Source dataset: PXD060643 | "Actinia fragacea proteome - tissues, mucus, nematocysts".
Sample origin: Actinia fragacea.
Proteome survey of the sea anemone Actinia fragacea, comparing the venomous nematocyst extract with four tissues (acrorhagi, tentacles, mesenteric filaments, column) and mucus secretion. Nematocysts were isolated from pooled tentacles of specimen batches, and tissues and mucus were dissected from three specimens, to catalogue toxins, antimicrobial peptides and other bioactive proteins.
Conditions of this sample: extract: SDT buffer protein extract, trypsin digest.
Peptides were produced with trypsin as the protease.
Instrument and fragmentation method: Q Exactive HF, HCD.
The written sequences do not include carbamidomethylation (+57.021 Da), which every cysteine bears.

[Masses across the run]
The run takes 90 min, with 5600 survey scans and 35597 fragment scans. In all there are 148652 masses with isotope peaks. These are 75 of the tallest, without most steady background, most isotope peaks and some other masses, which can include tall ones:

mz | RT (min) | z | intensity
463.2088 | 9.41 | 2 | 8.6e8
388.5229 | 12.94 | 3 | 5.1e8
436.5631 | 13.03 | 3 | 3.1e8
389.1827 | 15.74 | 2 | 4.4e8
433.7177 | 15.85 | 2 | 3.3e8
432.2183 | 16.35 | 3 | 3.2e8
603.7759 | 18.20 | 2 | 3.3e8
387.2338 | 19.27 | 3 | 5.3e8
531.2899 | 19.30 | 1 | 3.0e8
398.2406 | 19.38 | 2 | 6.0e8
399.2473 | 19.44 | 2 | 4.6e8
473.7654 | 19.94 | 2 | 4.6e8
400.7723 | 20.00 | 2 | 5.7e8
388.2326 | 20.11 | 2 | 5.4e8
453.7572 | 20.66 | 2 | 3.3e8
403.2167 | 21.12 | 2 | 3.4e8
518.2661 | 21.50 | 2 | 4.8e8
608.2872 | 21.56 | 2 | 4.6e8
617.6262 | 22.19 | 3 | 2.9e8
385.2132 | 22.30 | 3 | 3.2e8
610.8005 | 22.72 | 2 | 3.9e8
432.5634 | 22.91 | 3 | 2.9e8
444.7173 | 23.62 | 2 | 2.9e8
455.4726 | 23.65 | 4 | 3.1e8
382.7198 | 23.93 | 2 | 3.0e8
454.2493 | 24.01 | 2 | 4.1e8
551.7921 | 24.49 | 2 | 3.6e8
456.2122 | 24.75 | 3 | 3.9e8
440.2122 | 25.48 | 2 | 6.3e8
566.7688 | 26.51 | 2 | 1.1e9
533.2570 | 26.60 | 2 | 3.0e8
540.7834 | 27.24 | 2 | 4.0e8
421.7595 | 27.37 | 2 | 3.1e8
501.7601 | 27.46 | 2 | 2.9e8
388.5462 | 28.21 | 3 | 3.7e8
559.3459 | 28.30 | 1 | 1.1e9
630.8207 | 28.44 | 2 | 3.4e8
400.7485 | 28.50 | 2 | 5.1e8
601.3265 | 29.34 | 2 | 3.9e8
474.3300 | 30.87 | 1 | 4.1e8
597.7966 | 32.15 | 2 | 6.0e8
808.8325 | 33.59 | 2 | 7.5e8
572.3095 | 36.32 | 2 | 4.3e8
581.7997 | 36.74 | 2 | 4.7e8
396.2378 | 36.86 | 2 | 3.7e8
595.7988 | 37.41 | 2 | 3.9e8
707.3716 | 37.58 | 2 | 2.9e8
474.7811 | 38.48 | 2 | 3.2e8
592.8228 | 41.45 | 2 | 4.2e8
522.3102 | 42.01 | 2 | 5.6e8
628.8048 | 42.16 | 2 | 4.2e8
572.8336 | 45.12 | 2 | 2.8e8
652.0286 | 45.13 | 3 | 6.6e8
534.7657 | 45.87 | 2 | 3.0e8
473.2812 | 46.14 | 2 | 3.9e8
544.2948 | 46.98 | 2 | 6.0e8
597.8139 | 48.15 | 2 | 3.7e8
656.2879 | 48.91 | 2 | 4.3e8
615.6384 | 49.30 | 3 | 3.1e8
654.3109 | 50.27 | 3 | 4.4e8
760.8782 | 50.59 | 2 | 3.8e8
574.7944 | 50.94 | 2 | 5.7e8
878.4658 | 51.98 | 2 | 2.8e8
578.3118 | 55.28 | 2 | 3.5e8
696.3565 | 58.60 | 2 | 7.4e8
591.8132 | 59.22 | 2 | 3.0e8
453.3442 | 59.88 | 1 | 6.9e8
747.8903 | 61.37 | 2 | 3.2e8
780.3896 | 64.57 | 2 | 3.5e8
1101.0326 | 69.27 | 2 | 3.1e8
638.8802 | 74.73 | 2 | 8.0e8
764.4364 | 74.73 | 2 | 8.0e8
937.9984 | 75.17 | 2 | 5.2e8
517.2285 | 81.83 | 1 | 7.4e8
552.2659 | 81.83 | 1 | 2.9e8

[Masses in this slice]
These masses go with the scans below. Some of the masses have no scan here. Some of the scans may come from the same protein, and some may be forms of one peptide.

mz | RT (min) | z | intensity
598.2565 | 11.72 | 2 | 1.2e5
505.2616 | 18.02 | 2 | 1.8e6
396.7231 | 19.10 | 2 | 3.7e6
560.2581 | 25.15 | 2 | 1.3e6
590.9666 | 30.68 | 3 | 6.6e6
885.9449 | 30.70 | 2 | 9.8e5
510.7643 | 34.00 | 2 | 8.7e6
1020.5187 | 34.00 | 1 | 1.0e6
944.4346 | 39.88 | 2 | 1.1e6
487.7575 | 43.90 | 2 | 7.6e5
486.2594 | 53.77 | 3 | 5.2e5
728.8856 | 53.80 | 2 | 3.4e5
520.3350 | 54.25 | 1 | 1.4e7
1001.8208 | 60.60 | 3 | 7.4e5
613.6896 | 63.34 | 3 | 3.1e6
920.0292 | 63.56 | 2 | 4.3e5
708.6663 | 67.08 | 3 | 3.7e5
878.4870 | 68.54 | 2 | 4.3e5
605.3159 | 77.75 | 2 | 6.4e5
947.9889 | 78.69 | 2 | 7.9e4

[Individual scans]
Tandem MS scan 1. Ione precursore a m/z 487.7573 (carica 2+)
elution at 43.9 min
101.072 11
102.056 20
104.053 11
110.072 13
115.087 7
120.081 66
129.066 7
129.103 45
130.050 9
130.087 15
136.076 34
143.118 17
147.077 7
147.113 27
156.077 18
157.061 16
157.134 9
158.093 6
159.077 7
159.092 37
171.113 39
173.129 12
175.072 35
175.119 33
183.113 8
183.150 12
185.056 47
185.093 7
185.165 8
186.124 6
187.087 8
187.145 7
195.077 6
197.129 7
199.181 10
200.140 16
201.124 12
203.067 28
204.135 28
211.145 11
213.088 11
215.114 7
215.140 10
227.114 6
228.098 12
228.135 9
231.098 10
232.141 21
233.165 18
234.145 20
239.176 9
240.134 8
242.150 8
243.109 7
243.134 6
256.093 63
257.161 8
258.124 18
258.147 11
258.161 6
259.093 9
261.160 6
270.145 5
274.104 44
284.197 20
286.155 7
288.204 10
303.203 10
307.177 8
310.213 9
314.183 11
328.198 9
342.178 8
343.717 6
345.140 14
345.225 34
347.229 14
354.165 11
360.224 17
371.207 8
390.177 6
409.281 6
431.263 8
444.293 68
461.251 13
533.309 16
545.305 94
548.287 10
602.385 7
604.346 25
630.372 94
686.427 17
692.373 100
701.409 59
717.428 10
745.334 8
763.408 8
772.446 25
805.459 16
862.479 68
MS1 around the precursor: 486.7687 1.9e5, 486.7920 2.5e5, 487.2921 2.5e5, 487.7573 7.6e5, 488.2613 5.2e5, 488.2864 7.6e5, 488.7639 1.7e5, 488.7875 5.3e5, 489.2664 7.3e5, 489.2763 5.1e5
Annotation:
630.372	y5
444.293	y4
256.093	b3-H2O
701.409	y6
185.056	b2-H2O
274.104	b3
159.092	imm W
175.072	a2
345.225	y3
175.119	y1
203.067	b2
772.446	y7
232.141	y2
345.140	b4
328.198	y3-NH3
307.177	y5-NH3^2
215.114	y2-NH3
158.093	y1-NH3
ID: DSAAWVIGR - 0.99

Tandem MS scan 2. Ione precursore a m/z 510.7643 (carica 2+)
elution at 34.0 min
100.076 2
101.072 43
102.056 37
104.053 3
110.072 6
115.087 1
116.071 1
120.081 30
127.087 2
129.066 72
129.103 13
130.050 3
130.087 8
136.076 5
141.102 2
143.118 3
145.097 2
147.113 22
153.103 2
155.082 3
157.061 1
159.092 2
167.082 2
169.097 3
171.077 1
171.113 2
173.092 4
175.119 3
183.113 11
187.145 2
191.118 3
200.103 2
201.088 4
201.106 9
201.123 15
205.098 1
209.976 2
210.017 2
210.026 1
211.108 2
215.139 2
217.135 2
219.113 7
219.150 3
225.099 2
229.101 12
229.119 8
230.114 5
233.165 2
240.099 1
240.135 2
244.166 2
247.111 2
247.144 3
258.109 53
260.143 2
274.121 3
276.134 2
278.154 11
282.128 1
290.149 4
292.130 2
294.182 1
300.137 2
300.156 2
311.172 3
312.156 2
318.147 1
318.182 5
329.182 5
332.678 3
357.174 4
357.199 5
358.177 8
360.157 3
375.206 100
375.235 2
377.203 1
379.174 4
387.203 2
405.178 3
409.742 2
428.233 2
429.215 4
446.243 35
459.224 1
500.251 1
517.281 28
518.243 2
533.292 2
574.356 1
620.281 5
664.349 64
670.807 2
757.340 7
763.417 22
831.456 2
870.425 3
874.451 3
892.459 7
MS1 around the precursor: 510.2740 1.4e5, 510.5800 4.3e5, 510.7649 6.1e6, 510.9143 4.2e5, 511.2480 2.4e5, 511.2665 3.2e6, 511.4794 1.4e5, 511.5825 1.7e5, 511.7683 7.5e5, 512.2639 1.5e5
Annotation:
375.206	y3
129.066	b2
664.349	y6
258.109	b3
101.072	a2
102.056	imm E
446.243	y4
120.081	imm F
517.281	y5
147.113	y1
763.417	y7
201.123	int. EV-CO
129.103	y1-H2O
229.101	int. PM
278.154	y2
201.106	int. PM-CO
229.119	int. EV
358.177	y3-NH3
130.087	y1-NH3
892.459	y8
219.113	int. FA
318.182	int. VFA
357.199	y3-H2O
230.114	a3
329.182	a4
357.174	b4
429.215	y4-NH3
201.088	int. AE
290.149	int. FAA
173.092	int. AE-CO
332.678	y6^2
104.053	imm M
219.150	int. VF-CO
874.451	y8-H2O
169.097	int. AP
191.118	int. FA-CO
247.144	int. VF
211.108	int. EV-H2O
428.233	y4-H2O
240.135	int. AAP
387.203	int. FAAP
141.102	int. AP-CO
300.156	int. AEV
260.143	y2-H2O
300.137	int. APM
240.099	b3-H2O
500.251	y5-NH3
ID: GAEVFAAPMK - 0.99

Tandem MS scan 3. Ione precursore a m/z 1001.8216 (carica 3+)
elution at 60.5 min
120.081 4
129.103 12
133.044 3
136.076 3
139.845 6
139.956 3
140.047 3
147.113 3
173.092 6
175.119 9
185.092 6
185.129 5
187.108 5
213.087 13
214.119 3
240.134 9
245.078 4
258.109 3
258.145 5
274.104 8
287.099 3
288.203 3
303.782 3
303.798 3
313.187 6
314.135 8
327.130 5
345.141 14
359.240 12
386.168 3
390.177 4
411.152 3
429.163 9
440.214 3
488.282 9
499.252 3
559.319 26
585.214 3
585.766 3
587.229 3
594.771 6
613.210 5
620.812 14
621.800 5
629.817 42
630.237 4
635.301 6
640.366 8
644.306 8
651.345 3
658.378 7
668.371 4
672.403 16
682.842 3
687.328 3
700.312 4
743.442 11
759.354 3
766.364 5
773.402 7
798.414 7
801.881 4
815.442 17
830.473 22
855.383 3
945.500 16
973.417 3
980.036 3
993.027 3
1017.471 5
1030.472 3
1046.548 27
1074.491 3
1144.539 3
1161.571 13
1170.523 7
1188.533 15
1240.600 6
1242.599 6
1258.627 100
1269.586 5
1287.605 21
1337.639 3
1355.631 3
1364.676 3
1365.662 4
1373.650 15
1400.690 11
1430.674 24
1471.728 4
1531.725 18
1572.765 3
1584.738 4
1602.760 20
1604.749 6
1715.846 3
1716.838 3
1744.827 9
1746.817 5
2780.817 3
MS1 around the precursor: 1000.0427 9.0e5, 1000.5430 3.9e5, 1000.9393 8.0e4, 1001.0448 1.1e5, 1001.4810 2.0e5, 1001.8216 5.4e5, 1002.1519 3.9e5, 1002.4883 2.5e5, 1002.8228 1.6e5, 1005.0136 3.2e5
Annotation: -
ID: no confident match

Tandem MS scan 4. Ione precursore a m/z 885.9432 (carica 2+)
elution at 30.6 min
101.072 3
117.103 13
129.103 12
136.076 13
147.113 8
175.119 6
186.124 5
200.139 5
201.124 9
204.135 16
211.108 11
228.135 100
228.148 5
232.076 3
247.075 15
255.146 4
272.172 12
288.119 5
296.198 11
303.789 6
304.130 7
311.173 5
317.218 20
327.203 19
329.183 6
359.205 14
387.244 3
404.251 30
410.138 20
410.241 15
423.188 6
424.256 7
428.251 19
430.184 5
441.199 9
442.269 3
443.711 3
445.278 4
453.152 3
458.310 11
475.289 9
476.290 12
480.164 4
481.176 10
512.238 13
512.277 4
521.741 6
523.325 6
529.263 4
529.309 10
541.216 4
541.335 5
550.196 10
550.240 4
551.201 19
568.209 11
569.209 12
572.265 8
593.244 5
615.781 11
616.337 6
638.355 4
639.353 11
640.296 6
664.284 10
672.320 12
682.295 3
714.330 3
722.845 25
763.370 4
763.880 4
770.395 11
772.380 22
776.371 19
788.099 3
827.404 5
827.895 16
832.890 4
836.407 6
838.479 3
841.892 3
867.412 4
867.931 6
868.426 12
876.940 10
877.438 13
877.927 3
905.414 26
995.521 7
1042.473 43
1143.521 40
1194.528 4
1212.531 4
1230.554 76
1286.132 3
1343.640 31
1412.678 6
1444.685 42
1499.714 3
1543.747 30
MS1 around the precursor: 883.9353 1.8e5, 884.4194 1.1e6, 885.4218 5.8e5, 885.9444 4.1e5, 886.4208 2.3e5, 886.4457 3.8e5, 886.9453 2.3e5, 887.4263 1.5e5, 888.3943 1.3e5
Annotation:
228.135	b2
1230.554	y11
1042.473	y9
1444.685	y13
1143.521	y10
1343.640	y12
1543.747	y14
905.414	y8
722.845	y13^2
772.380	y14^2
428.251	b4
327.203	b3
776.371	y7
827.895	y15-NH3^2
410.241	b4-H2O
359.205	y3
877.438	p-NH3^2
672.320	y12^2
272.172	y2
211.108	b2-NH3
615.781	y11^2
876.940	p-H2O^2
529.309	y5
201.124	int. VT
572.265	y10^2
995.521	b9
523.325	b5-H2O
329.183	int. QVT
175.119	y1
616.337	y6
521.741	y9^2
1412.678	b13
836.407	y15^2
541.335	b5
200.139	a2
827.404	y15-H2O^2
311.173	int. QVT-H2O
1212.531	y11-H2O
512.277	y5-NH3
763.370	y14-H2O^2
255.146	y2-NH3
101.072	imm Q
1499.714	b14
714.330	y13-NH3^2
442.269	int. QVTL
ID: VQVTLSTHECSGLSPR - 0.99

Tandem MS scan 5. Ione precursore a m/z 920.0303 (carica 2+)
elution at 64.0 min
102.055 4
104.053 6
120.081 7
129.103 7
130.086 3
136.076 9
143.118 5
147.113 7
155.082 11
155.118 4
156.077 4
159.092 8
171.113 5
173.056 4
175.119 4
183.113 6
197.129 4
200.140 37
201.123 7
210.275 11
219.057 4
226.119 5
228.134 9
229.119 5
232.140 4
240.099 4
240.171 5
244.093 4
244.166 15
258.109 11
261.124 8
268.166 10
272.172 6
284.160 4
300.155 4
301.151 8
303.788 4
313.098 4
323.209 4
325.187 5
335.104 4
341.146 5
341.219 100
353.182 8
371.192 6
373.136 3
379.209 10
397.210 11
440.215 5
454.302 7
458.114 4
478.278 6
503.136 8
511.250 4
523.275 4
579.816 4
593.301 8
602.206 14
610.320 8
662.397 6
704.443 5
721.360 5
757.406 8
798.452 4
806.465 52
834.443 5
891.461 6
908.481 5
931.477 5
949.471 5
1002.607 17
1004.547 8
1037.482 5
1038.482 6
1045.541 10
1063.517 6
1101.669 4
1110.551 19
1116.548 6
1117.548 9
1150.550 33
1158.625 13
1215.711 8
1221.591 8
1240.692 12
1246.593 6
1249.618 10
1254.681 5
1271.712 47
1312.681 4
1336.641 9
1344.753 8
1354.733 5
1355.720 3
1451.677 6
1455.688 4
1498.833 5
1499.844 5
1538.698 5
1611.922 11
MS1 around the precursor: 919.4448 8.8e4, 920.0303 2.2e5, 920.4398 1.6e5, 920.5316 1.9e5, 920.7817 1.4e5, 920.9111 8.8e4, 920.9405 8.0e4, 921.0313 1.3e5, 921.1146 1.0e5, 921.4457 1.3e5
Annotation:
341.219	y3
806.465	y15^2
200.140	a2
1002.607	y9
244.166	y2
1611.922	y15
397.210	int. PGIE
268.166	int. IPG
228.134	b2
1344.753	y12
610.320	int. PGIENV
1215.711	y11
129.103	y1-H2O
147.113	y1
454.302	y4
891.461	b9-NH3
478.278	int. NLHL
721.360	b7-NH3
908.481	b9
325.187	b3
1499.844	b14+i
1498.833	b14
704.443	y6
511.250	int. PGIEN
300.155	int. GIE
1101.669	y10
102.055	imm E
323.209	y3-H2O
798.452	b15^2
130.086	y1-NH3
ID: NIPGIENVANLHLLPPK - 0.99

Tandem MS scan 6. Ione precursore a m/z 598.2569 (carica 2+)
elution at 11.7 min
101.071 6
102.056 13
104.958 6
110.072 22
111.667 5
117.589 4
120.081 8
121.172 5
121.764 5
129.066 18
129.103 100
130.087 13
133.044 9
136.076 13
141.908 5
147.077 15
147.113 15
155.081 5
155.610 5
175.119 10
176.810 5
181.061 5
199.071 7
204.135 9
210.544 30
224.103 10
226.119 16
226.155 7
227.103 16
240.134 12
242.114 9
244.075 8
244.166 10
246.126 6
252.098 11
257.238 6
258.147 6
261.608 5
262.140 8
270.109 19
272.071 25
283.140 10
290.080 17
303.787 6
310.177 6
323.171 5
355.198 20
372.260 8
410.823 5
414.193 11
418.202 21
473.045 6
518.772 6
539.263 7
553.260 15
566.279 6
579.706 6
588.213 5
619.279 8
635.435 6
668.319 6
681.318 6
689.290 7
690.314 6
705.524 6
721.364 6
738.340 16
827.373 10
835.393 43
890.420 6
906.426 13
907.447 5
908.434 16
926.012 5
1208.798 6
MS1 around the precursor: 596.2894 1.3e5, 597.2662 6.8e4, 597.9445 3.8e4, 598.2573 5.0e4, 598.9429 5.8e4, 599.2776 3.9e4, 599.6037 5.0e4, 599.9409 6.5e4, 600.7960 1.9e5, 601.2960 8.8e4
Annotation:
129.103	y1-H2O
835.393	y7
272.071	b2-H2O
418.202	y7^2
290.080	b2
738.340	y6
226.119	int. APG
147.113	y1
553.260	y4
906.426	y8
136.076	imm Y
130.087	y1-NH3
102.056	a1
283.140	int. PGQ
133.044	imm C(cam)
262.140	y2
689.290	int. PGQYQD
681.318	y5
101.071	imm Q
ID: ECAPGQYQDK - 0.99

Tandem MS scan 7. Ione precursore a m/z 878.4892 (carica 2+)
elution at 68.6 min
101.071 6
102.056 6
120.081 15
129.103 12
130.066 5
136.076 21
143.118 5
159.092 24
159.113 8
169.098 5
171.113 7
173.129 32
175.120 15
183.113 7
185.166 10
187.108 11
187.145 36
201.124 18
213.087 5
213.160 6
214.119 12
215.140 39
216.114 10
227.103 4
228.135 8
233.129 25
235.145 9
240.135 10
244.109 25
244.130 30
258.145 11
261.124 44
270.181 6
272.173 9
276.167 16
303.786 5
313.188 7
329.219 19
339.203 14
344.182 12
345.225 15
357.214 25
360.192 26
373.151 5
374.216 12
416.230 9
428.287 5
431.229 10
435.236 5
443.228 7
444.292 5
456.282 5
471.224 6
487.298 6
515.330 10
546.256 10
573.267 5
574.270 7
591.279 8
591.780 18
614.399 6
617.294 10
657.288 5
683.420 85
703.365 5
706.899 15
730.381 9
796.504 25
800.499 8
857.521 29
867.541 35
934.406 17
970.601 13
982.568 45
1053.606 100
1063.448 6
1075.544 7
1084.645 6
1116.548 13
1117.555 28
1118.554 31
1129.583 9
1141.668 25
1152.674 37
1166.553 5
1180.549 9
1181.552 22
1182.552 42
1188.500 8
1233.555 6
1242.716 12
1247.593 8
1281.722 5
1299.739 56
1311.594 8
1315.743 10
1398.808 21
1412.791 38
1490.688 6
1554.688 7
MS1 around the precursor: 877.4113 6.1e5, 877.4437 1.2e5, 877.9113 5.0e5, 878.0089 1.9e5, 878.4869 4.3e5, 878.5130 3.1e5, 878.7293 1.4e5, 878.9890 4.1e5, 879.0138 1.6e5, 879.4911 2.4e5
Annotation:
1053.606	y10
683.420	y6
982.568	y9
215.140	b2
1412.791	y13
1152.674	y11
187.145	a2
867.541	y8
360.192	int. PYV
796.504	y7
136.076	imm Y
706.899	y13^2
175.120	y1
344.182	b3
374.216	y3
546.256	int. PYVAD
431.229	int. PYVA
1315.743	y12
617.294	int. PYVADA
313.188	int. IAQ
101.071	imm Q
102.056	imm E
487.298	y4
703.365	b6
ID: TLEPYVADALPVIAQR - 0.99

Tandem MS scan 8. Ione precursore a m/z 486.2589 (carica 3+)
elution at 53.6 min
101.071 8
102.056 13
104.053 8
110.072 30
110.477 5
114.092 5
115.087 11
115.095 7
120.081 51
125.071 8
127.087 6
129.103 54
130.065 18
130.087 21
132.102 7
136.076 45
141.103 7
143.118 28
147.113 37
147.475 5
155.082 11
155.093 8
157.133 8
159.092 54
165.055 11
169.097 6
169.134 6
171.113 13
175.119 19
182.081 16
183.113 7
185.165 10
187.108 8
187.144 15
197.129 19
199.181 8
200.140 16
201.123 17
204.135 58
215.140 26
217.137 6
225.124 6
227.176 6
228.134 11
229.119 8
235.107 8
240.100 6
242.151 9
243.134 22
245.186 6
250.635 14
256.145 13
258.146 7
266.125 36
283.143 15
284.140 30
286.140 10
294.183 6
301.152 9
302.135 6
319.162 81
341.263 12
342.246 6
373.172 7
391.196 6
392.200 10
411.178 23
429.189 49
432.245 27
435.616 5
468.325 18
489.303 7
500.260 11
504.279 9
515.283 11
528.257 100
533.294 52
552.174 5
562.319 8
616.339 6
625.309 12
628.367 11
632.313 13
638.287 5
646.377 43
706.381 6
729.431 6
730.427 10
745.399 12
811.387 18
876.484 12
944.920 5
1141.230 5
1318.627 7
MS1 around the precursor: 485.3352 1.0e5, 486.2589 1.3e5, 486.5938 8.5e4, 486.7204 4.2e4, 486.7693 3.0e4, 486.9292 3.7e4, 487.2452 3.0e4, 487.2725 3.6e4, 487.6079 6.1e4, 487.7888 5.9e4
Annotation:
528.257	b4
319.162	y3
204.135	y2
159.092	imm W
129.103	y1-H2O
533.294	y5
429.189	b3
136.076	imm Y
646.377	y6
147.113	y1
266.125	b2
284.140	int. PW
110.072	imm H
432.245	y4
215.140	int. IT
411.178	b3-H2O
130.087	y1-NH3
197.129	int. VP
811.387	b6
201.123	int. LN[Deamidated]-CO
187.144	int. IT-CO
256.145	int. PW-CO
625.309	b5
500.260	a4
628.367	y6-H2O
515.283	y5-H2O
286.140	int. LN[Deamidated]G
301.152	y3-H2O
187.108	y2-NH3
101.071	imm Q
229.119	int. LN[Deamidated]
258.146	y5-H2O^2
302.135	y3-NH3
169.134	int. VP-CO
391.196	int. QYV
ID: HQYVPWITLN[Deamidated]GK - 0.99

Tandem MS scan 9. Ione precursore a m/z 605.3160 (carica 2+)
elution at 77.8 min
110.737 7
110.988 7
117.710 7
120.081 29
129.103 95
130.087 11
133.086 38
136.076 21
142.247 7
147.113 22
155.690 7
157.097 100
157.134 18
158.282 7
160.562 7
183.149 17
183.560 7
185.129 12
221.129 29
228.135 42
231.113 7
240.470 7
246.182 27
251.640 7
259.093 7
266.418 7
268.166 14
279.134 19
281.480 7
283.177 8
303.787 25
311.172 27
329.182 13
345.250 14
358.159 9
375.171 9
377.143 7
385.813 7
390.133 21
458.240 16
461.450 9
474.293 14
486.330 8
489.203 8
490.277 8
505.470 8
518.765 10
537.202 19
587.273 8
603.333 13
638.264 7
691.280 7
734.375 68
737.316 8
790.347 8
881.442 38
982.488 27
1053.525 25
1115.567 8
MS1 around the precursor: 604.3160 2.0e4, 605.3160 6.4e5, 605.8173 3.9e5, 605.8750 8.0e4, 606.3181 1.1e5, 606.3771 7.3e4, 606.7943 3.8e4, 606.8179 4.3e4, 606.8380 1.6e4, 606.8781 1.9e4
Annotation:
157.097	b1
129.103	a1
734.375	y6
228.135	b2
881.442	y7
120.081	imm F
246.182	y2
982.488	y8
311.172	b3-H2O
1053.525	y9
147.113	y1
390.133	int. MEE
537.202	int. FMEE
458.240	b4-H2O
345.250	y3
474.293	y4
329.182	b3
603.333	y5
130.087	y1-NH3
358.159	int. EEV
489.203	int. MEEV
259.093	int. EE
ID: [Carbamyl]-LATFMEEVVK - 0.90

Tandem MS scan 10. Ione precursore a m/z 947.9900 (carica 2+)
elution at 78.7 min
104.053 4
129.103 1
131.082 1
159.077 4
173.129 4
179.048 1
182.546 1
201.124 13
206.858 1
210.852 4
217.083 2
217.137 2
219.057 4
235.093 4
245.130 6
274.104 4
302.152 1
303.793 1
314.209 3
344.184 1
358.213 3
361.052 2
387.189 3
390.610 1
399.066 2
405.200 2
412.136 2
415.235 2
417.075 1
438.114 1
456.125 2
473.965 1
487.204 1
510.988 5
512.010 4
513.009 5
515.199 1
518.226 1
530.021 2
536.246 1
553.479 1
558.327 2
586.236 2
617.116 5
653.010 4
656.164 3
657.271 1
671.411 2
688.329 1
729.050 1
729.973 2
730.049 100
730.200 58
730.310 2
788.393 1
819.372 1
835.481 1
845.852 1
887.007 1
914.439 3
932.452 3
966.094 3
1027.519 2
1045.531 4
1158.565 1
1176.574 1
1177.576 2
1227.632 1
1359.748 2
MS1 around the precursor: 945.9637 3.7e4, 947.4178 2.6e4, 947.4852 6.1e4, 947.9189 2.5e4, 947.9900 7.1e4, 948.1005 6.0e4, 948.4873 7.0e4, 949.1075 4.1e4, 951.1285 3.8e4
Annotation:
201.124	b2
235.093	y2
104.053	imm M
274.104	y3-H2O
173.129	a2
387.189	y4-H2O
314.209	b3
671.411	b6
558.327	b5
217.083	y2-H2O
405.200	y4
518.226	y5-H2O
1227.632	b12-H2O
536.246	y5
ID: TVIPFIGPEFGSLMIGTD selected as M+1 - 0.90

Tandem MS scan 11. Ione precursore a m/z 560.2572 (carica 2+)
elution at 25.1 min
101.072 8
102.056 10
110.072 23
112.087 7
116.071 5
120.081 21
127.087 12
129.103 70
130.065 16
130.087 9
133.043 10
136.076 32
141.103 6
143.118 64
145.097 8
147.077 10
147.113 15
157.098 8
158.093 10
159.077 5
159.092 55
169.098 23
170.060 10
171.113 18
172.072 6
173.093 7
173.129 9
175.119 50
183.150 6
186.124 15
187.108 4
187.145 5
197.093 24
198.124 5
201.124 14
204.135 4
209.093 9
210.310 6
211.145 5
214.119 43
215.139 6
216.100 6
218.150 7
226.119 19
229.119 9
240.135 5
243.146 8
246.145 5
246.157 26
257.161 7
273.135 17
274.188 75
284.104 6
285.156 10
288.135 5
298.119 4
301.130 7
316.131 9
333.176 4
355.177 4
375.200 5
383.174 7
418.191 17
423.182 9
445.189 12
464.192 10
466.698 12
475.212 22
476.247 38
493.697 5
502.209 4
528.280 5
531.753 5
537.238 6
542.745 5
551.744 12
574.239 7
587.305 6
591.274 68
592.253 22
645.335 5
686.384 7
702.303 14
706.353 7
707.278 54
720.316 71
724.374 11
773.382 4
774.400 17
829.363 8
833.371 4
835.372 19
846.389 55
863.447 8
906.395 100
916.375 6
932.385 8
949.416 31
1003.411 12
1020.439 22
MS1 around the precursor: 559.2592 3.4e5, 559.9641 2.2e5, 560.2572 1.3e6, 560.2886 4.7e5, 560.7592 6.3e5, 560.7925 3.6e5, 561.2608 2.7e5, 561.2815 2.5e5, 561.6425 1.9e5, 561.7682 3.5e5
Annotation:
906.395	y7
720.316	y6
591.274	y5
159.092	imm W
175.119	y1
214.119	b2
476.247	y4
246.157	y2
197.093	b2-NH3
1020.439	y8
186.124	a2
702.303	y6-H2O
445.189	y7-NH3^2
1003.411	y8-NH3
551.744	p-NH3^2
158.093	y1-NH3
102.056	imm E
112.087	imm R-NH3
383.174	b3-NH3
375.200	y3
502.209	y8-NH3^2
ID: VNWEDTEAR - 0.99

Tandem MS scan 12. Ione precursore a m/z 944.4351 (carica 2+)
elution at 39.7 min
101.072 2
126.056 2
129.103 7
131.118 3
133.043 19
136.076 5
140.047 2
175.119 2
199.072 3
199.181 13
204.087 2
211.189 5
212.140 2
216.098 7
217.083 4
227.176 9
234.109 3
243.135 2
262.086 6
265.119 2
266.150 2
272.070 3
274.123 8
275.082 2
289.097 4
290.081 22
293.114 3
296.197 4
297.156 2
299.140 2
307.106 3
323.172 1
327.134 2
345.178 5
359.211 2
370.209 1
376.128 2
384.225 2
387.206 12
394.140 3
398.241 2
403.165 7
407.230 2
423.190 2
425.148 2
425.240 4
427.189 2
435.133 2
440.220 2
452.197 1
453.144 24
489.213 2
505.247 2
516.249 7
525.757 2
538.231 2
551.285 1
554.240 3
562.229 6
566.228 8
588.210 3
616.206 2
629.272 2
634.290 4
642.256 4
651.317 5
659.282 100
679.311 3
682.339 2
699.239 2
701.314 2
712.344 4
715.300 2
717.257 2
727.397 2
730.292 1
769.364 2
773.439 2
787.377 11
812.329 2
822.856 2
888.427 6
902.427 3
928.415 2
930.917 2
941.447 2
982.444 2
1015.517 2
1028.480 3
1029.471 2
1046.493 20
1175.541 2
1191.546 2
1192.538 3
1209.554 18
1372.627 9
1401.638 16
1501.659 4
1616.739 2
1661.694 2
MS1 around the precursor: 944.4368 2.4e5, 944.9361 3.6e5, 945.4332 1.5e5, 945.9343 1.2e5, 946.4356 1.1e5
Annotation:
659.282	y6
453.144	int. CEY
290.081	int. CE
1046.493	y10
133.043	imm C(cam)
1209.554	y11
199.181	a2
387.206	b3
787.377	y7
1372.627	y12
227.176	b2
274.123	int. LC
566.228	int. LCEY
403.165	int. LCE
516.249	b4
216.098	y2-H2O
562.229	y5
262.086	int. CE-CO
888.427	y8
136.076	imm Y
651.317	a5
1501.659	y13
642.256	y6-NH3
289.097	int. CQ
712.344	b12^2
217.083	y2-NH3
394.140	y3
679.311	b5
293.114	int. EY
554.240	int. PPACQ
1192.538	y11-NH3
1028.480	y10-H2O
234.109	y2
272.070	int. CE-H2O
101.072	imm Q
1191.546	y11-H2O
266.150	int. PPA
616.206	int. CEYY
299.140	int. YY-CO
376.128	y3-H2O
423.190	int. YTGT
928.415	y9-NH3
435.133	int. CEY-H2O
769.364	y7-H2O
1661.694	y14
265.119	int. YT
327.134	int. YY
359.211	a3
1029.471	y10-NH3
384.225	int. GTKP
982.444	b8-H2O
ID: LLCEYYTGTKPPACQS - 0.99

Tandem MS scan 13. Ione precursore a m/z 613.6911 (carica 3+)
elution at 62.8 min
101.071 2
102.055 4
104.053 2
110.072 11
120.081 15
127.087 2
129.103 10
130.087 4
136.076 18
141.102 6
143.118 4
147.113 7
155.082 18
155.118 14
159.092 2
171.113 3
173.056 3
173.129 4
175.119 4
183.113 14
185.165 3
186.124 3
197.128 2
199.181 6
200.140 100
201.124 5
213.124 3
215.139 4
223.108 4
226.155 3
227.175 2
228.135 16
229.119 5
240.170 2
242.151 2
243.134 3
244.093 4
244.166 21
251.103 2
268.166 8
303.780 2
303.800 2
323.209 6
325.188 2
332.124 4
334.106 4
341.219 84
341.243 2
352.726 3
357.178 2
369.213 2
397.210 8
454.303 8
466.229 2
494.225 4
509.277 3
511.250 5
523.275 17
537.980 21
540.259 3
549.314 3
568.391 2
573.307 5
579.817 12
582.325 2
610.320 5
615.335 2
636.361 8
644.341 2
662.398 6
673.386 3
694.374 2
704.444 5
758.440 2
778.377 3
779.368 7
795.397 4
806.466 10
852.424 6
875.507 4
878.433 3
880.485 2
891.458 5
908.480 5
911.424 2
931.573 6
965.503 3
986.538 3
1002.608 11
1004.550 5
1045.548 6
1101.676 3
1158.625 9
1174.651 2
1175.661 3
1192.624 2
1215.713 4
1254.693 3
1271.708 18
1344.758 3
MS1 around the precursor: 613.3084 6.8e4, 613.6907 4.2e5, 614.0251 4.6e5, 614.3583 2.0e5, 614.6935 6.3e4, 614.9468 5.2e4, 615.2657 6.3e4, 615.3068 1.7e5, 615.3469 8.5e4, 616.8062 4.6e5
Same neutral mass as scan 5, at another charge. The peaks in common include scan 5's y3, y4, y6, y9, y10, y11, y12 and y15^2.
Annotation:
200.140	a2
341.219	y3
244.166	y2
537.980	y15^3
155.082	int. PG
228.135	b2
110.072	imm H
1002.608	y9
806.466	y15^2
129.103	y1-H2O
454.303	y4
397.210	int. PGIE
268.166	int. IPG
147.113	y1
323.209	y3-H2O
931.573	y8
199.181	int. LL-CO
908.480	b9
891.458	b9-NH3
511.250	int. PGIEN
610.320	int. PGIENV
704.444	y6
1215.713	y11
244.093	int. EN
130.087	y1-NH3
102.055	imm E
215.139	int. IE-CO
226.155	y2-H2O
1101.676	y10
243.134	int. IE
1344.758	y12
352.726	y6^2
171.113	y3^2
227.175	int. LL
357.178	int. IEN
127.087	int. PG-CO
325.188	b3
880.485	a9
ID: NIPGIENVANLHLLPPK - 0.99

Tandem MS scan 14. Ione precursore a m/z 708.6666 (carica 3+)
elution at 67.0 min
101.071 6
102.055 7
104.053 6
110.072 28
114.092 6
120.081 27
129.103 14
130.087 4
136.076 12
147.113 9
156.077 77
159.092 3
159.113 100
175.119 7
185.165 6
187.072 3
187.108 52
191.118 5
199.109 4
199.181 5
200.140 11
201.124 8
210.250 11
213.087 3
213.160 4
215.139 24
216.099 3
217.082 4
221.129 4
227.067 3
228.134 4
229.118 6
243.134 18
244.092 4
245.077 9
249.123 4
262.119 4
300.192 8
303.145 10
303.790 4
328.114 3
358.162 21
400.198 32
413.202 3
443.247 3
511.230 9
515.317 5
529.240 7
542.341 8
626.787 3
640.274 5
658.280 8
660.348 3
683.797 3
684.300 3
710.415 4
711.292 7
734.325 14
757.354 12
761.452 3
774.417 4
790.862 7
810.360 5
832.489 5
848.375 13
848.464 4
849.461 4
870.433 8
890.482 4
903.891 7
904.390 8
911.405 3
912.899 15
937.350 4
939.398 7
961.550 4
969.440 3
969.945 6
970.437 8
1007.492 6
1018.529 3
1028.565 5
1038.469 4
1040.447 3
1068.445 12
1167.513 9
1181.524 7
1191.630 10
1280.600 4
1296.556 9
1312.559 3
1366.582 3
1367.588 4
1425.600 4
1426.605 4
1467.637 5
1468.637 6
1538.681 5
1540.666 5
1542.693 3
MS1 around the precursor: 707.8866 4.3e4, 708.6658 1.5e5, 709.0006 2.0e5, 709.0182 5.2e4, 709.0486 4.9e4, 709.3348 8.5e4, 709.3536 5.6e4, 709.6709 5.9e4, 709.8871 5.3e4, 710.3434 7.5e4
Annotation:
159.113	a2
156.077	y1
187.108	b2
400.198	y3
110.072	imm H
120.081	imm F
215.139	int. IT
358.162	int. IED
243.134	int. IE
912.899	y15^2
734.325	y12^2
848.375	y14^2
757.354	y6
303.145	y2
245.077	int. ED
511.230	y4-H2O
870.433	y7
658.280	y5
201.124	int. DI-CO
904.390	y15-H2O^2+i
300.192	b3
102.055	imm E
790.862	y13^2
529.240	y4
903.891	y15-H2O^2
1007.492	y8
1468.637	y12+i
185.165	int. VI-CO
969.945	y16^2+i
229.118	int. DI
1467.637	y12
640.274	y5-H2O
217.082	int. TD
213.160	int. VI
1367.588	y11+i
684.300	y11^2+i
969.440	y16^2
1366.582	y11
227.067	int. ED-H2O
683.797	y11^2
ID: SVIEDITDEDHLVEEPFH - 0.99

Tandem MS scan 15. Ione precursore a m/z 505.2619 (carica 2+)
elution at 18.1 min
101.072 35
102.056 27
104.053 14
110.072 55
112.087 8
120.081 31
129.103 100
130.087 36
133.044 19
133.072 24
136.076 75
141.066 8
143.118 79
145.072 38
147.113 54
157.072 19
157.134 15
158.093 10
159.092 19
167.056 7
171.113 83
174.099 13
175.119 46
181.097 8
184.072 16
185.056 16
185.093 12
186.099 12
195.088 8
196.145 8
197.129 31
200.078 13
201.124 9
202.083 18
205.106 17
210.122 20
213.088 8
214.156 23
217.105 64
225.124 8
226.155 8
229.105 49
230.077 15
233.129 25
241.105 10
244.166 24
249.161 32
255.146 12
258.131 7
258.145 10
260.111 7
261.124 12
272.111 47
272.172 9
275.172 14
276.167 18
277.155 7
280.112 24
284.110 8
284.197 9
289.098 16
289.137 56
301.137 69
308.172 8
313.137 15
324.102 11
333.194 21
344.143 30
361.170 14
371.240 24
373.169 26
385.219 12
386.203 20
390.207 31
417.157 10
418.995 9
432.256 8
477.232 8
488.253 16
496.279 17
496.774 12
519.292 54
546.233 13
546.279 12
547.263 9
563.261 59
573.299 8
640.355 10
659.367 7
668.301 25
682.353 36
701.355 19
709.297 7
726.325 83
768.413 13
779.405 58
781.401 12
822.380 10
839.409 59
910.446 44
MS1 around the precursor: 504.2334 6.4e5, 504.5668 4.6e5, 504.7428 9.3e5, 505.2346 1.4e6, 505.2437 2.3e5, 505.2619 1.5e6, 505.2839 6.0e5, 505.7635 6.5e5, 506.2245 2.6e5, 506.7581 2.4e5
Annotation:
129.103	y1-H2O
726.325	y5
171.113	b2
143.118	a2
136.076	imm Y
563.261	y4
839.409	y6
147.113	y1
910.446	y7
130.087	y1-NH3
101.072	imm Q
386.203	y3-NH3
133.044	imm C(cam)
275.172	y2
546.233	y4-NH3
385.219	y3-H2O
258.145	y2-NH3
417.157	int. CQQ
822.380	y6-NH3
284.197	b3
709.297	y5-NH3
ID: VALYCQQK - 0.99
Probably co-isolated: NDPYSSVAR [z=2] - y1 175.119, b2 230.077, y4 432.256, y5 519.292, y6 682.353, y7 779.405

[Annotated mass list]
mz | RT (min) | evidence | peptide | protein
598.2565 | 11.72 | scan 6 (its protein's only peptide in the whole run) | ECAPGQYQDK | Proprotein convertase subtilisin/kexin type 5-like (A0A6P8IWC5) (rests on one peptide)
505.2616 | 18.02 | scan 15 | VALYCQQK | Abl interactor 2-like (A0A6P8IN58)
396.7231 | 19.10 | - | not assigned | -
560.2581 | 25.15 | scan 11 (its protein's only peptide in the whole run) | VNWEDTEAR | Eukaryotic translation initiation factor 3 subunit C (A0A6P8I552) (rests on one peptide)
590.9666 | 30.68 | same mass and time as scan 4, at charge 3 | VQVTLSTHECSGLSPR | 4a-hydroxytetrahydrobiopterin dehydratase (A0A6P8H3V6)
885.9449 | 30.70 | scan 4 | VQVTLSTHECSGLSPR | 4a-hydroxytetrahydrobiopterin dehydratase (A0A6P8H3V6)
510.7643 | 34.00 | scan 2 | GAEVFAAPMK | Uncharacterized protein LOC116302625 (A0A6P8IM05)
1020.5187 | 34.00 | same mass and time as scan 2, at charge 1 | GAEVFAAPMK | Uncharacterized protein LOC116302625 (A0A6P8IM05)
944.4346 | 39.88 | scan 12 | LLCEYYTGTKPPACQS | a variant or close relative of Gamma-interferon-inducible lysosomal thiol reductase-like (A0A6P8IA42)
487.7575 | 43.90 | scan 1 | DSAAWVIGR | Importin subunit beta-1-like (A0A6P8HVS4)
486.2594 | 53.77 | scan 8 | HQYVPWITLN[Deamidated]GK | Gamma-interferon-inducible lysosomal thiol reductase-like (A0A6P8IA42)
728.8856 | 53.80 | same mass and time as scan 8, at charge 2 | HQYVPWITLN[Deamidated]GK | Gamma-interferon-inducible lysosomal thiol reductase-like (A0A6P8IA42)
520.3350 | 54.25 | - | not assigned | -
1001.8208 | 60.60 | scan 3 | not assigned | -
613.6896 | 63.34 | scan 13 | NIPGIENVANLHLLPPK | Uncharacterized protein LOC116302625 (A0A6P8IM05)
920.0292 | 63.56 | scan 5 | NIPGIENVANLHLLPPK | Uncharacterized protein LOC116302625 (A0A6P8IM05)
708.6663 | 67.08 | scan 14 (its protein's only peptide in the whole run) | SVIEDITDEDHLVEEPFH | Uncharacterized protein C1orf50 homolog (A0A6P8H861) (rests on one peptide)
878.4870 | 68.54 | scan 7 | TLEPYVADALPVIAQR | Importin subunit beta-1-like (A0A6P8HVS4)
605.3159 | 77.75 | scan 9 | [Carbamyl]-LATFMEEVVK | 4a-hydroxytetrahydrobiopterin dehydratase (A0A6P8H3V6)
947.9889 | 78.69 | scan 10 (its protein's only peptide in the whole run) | TVIPFIGPEFGSLMIGTD selected as M+1 | Uncharacterized protein LOC116292825 (A0A6P8HTV0) (rests on one peptide)

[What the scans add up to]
- Scans 1 and 7: 2 peptides of Importin subunit beta-1-like (LOC116293409, A0A6P8HVS4, Actinia tenebrosa). These scans cover residues 402-417 and 427-435 of its 877 residues.
- Scans 2, 5 and 13: 2 peptides of Uncharacterized protein LOC116302625 (LOC116302625, A0A6P8IM05, Actinia tenebrosa). These scans cover residues 213-239 of its 286 residues.
- Scans 4 and 9: 2 peptides of 4a-hydroxytetrahydrobiopterin dehydratase (LOC116287585, A0A6P8H3V6, Actinia tenebrosa). These scans cover residues 76-91 and 95-104 of its 108 residues.
- Scans 8 and 12: 2 peptides of Gamma-interferon-inducible lysosomal thiol reductase-like (LOC116299510, A0A6P8IA42, Actinia tenebrosa) or of its close relatives.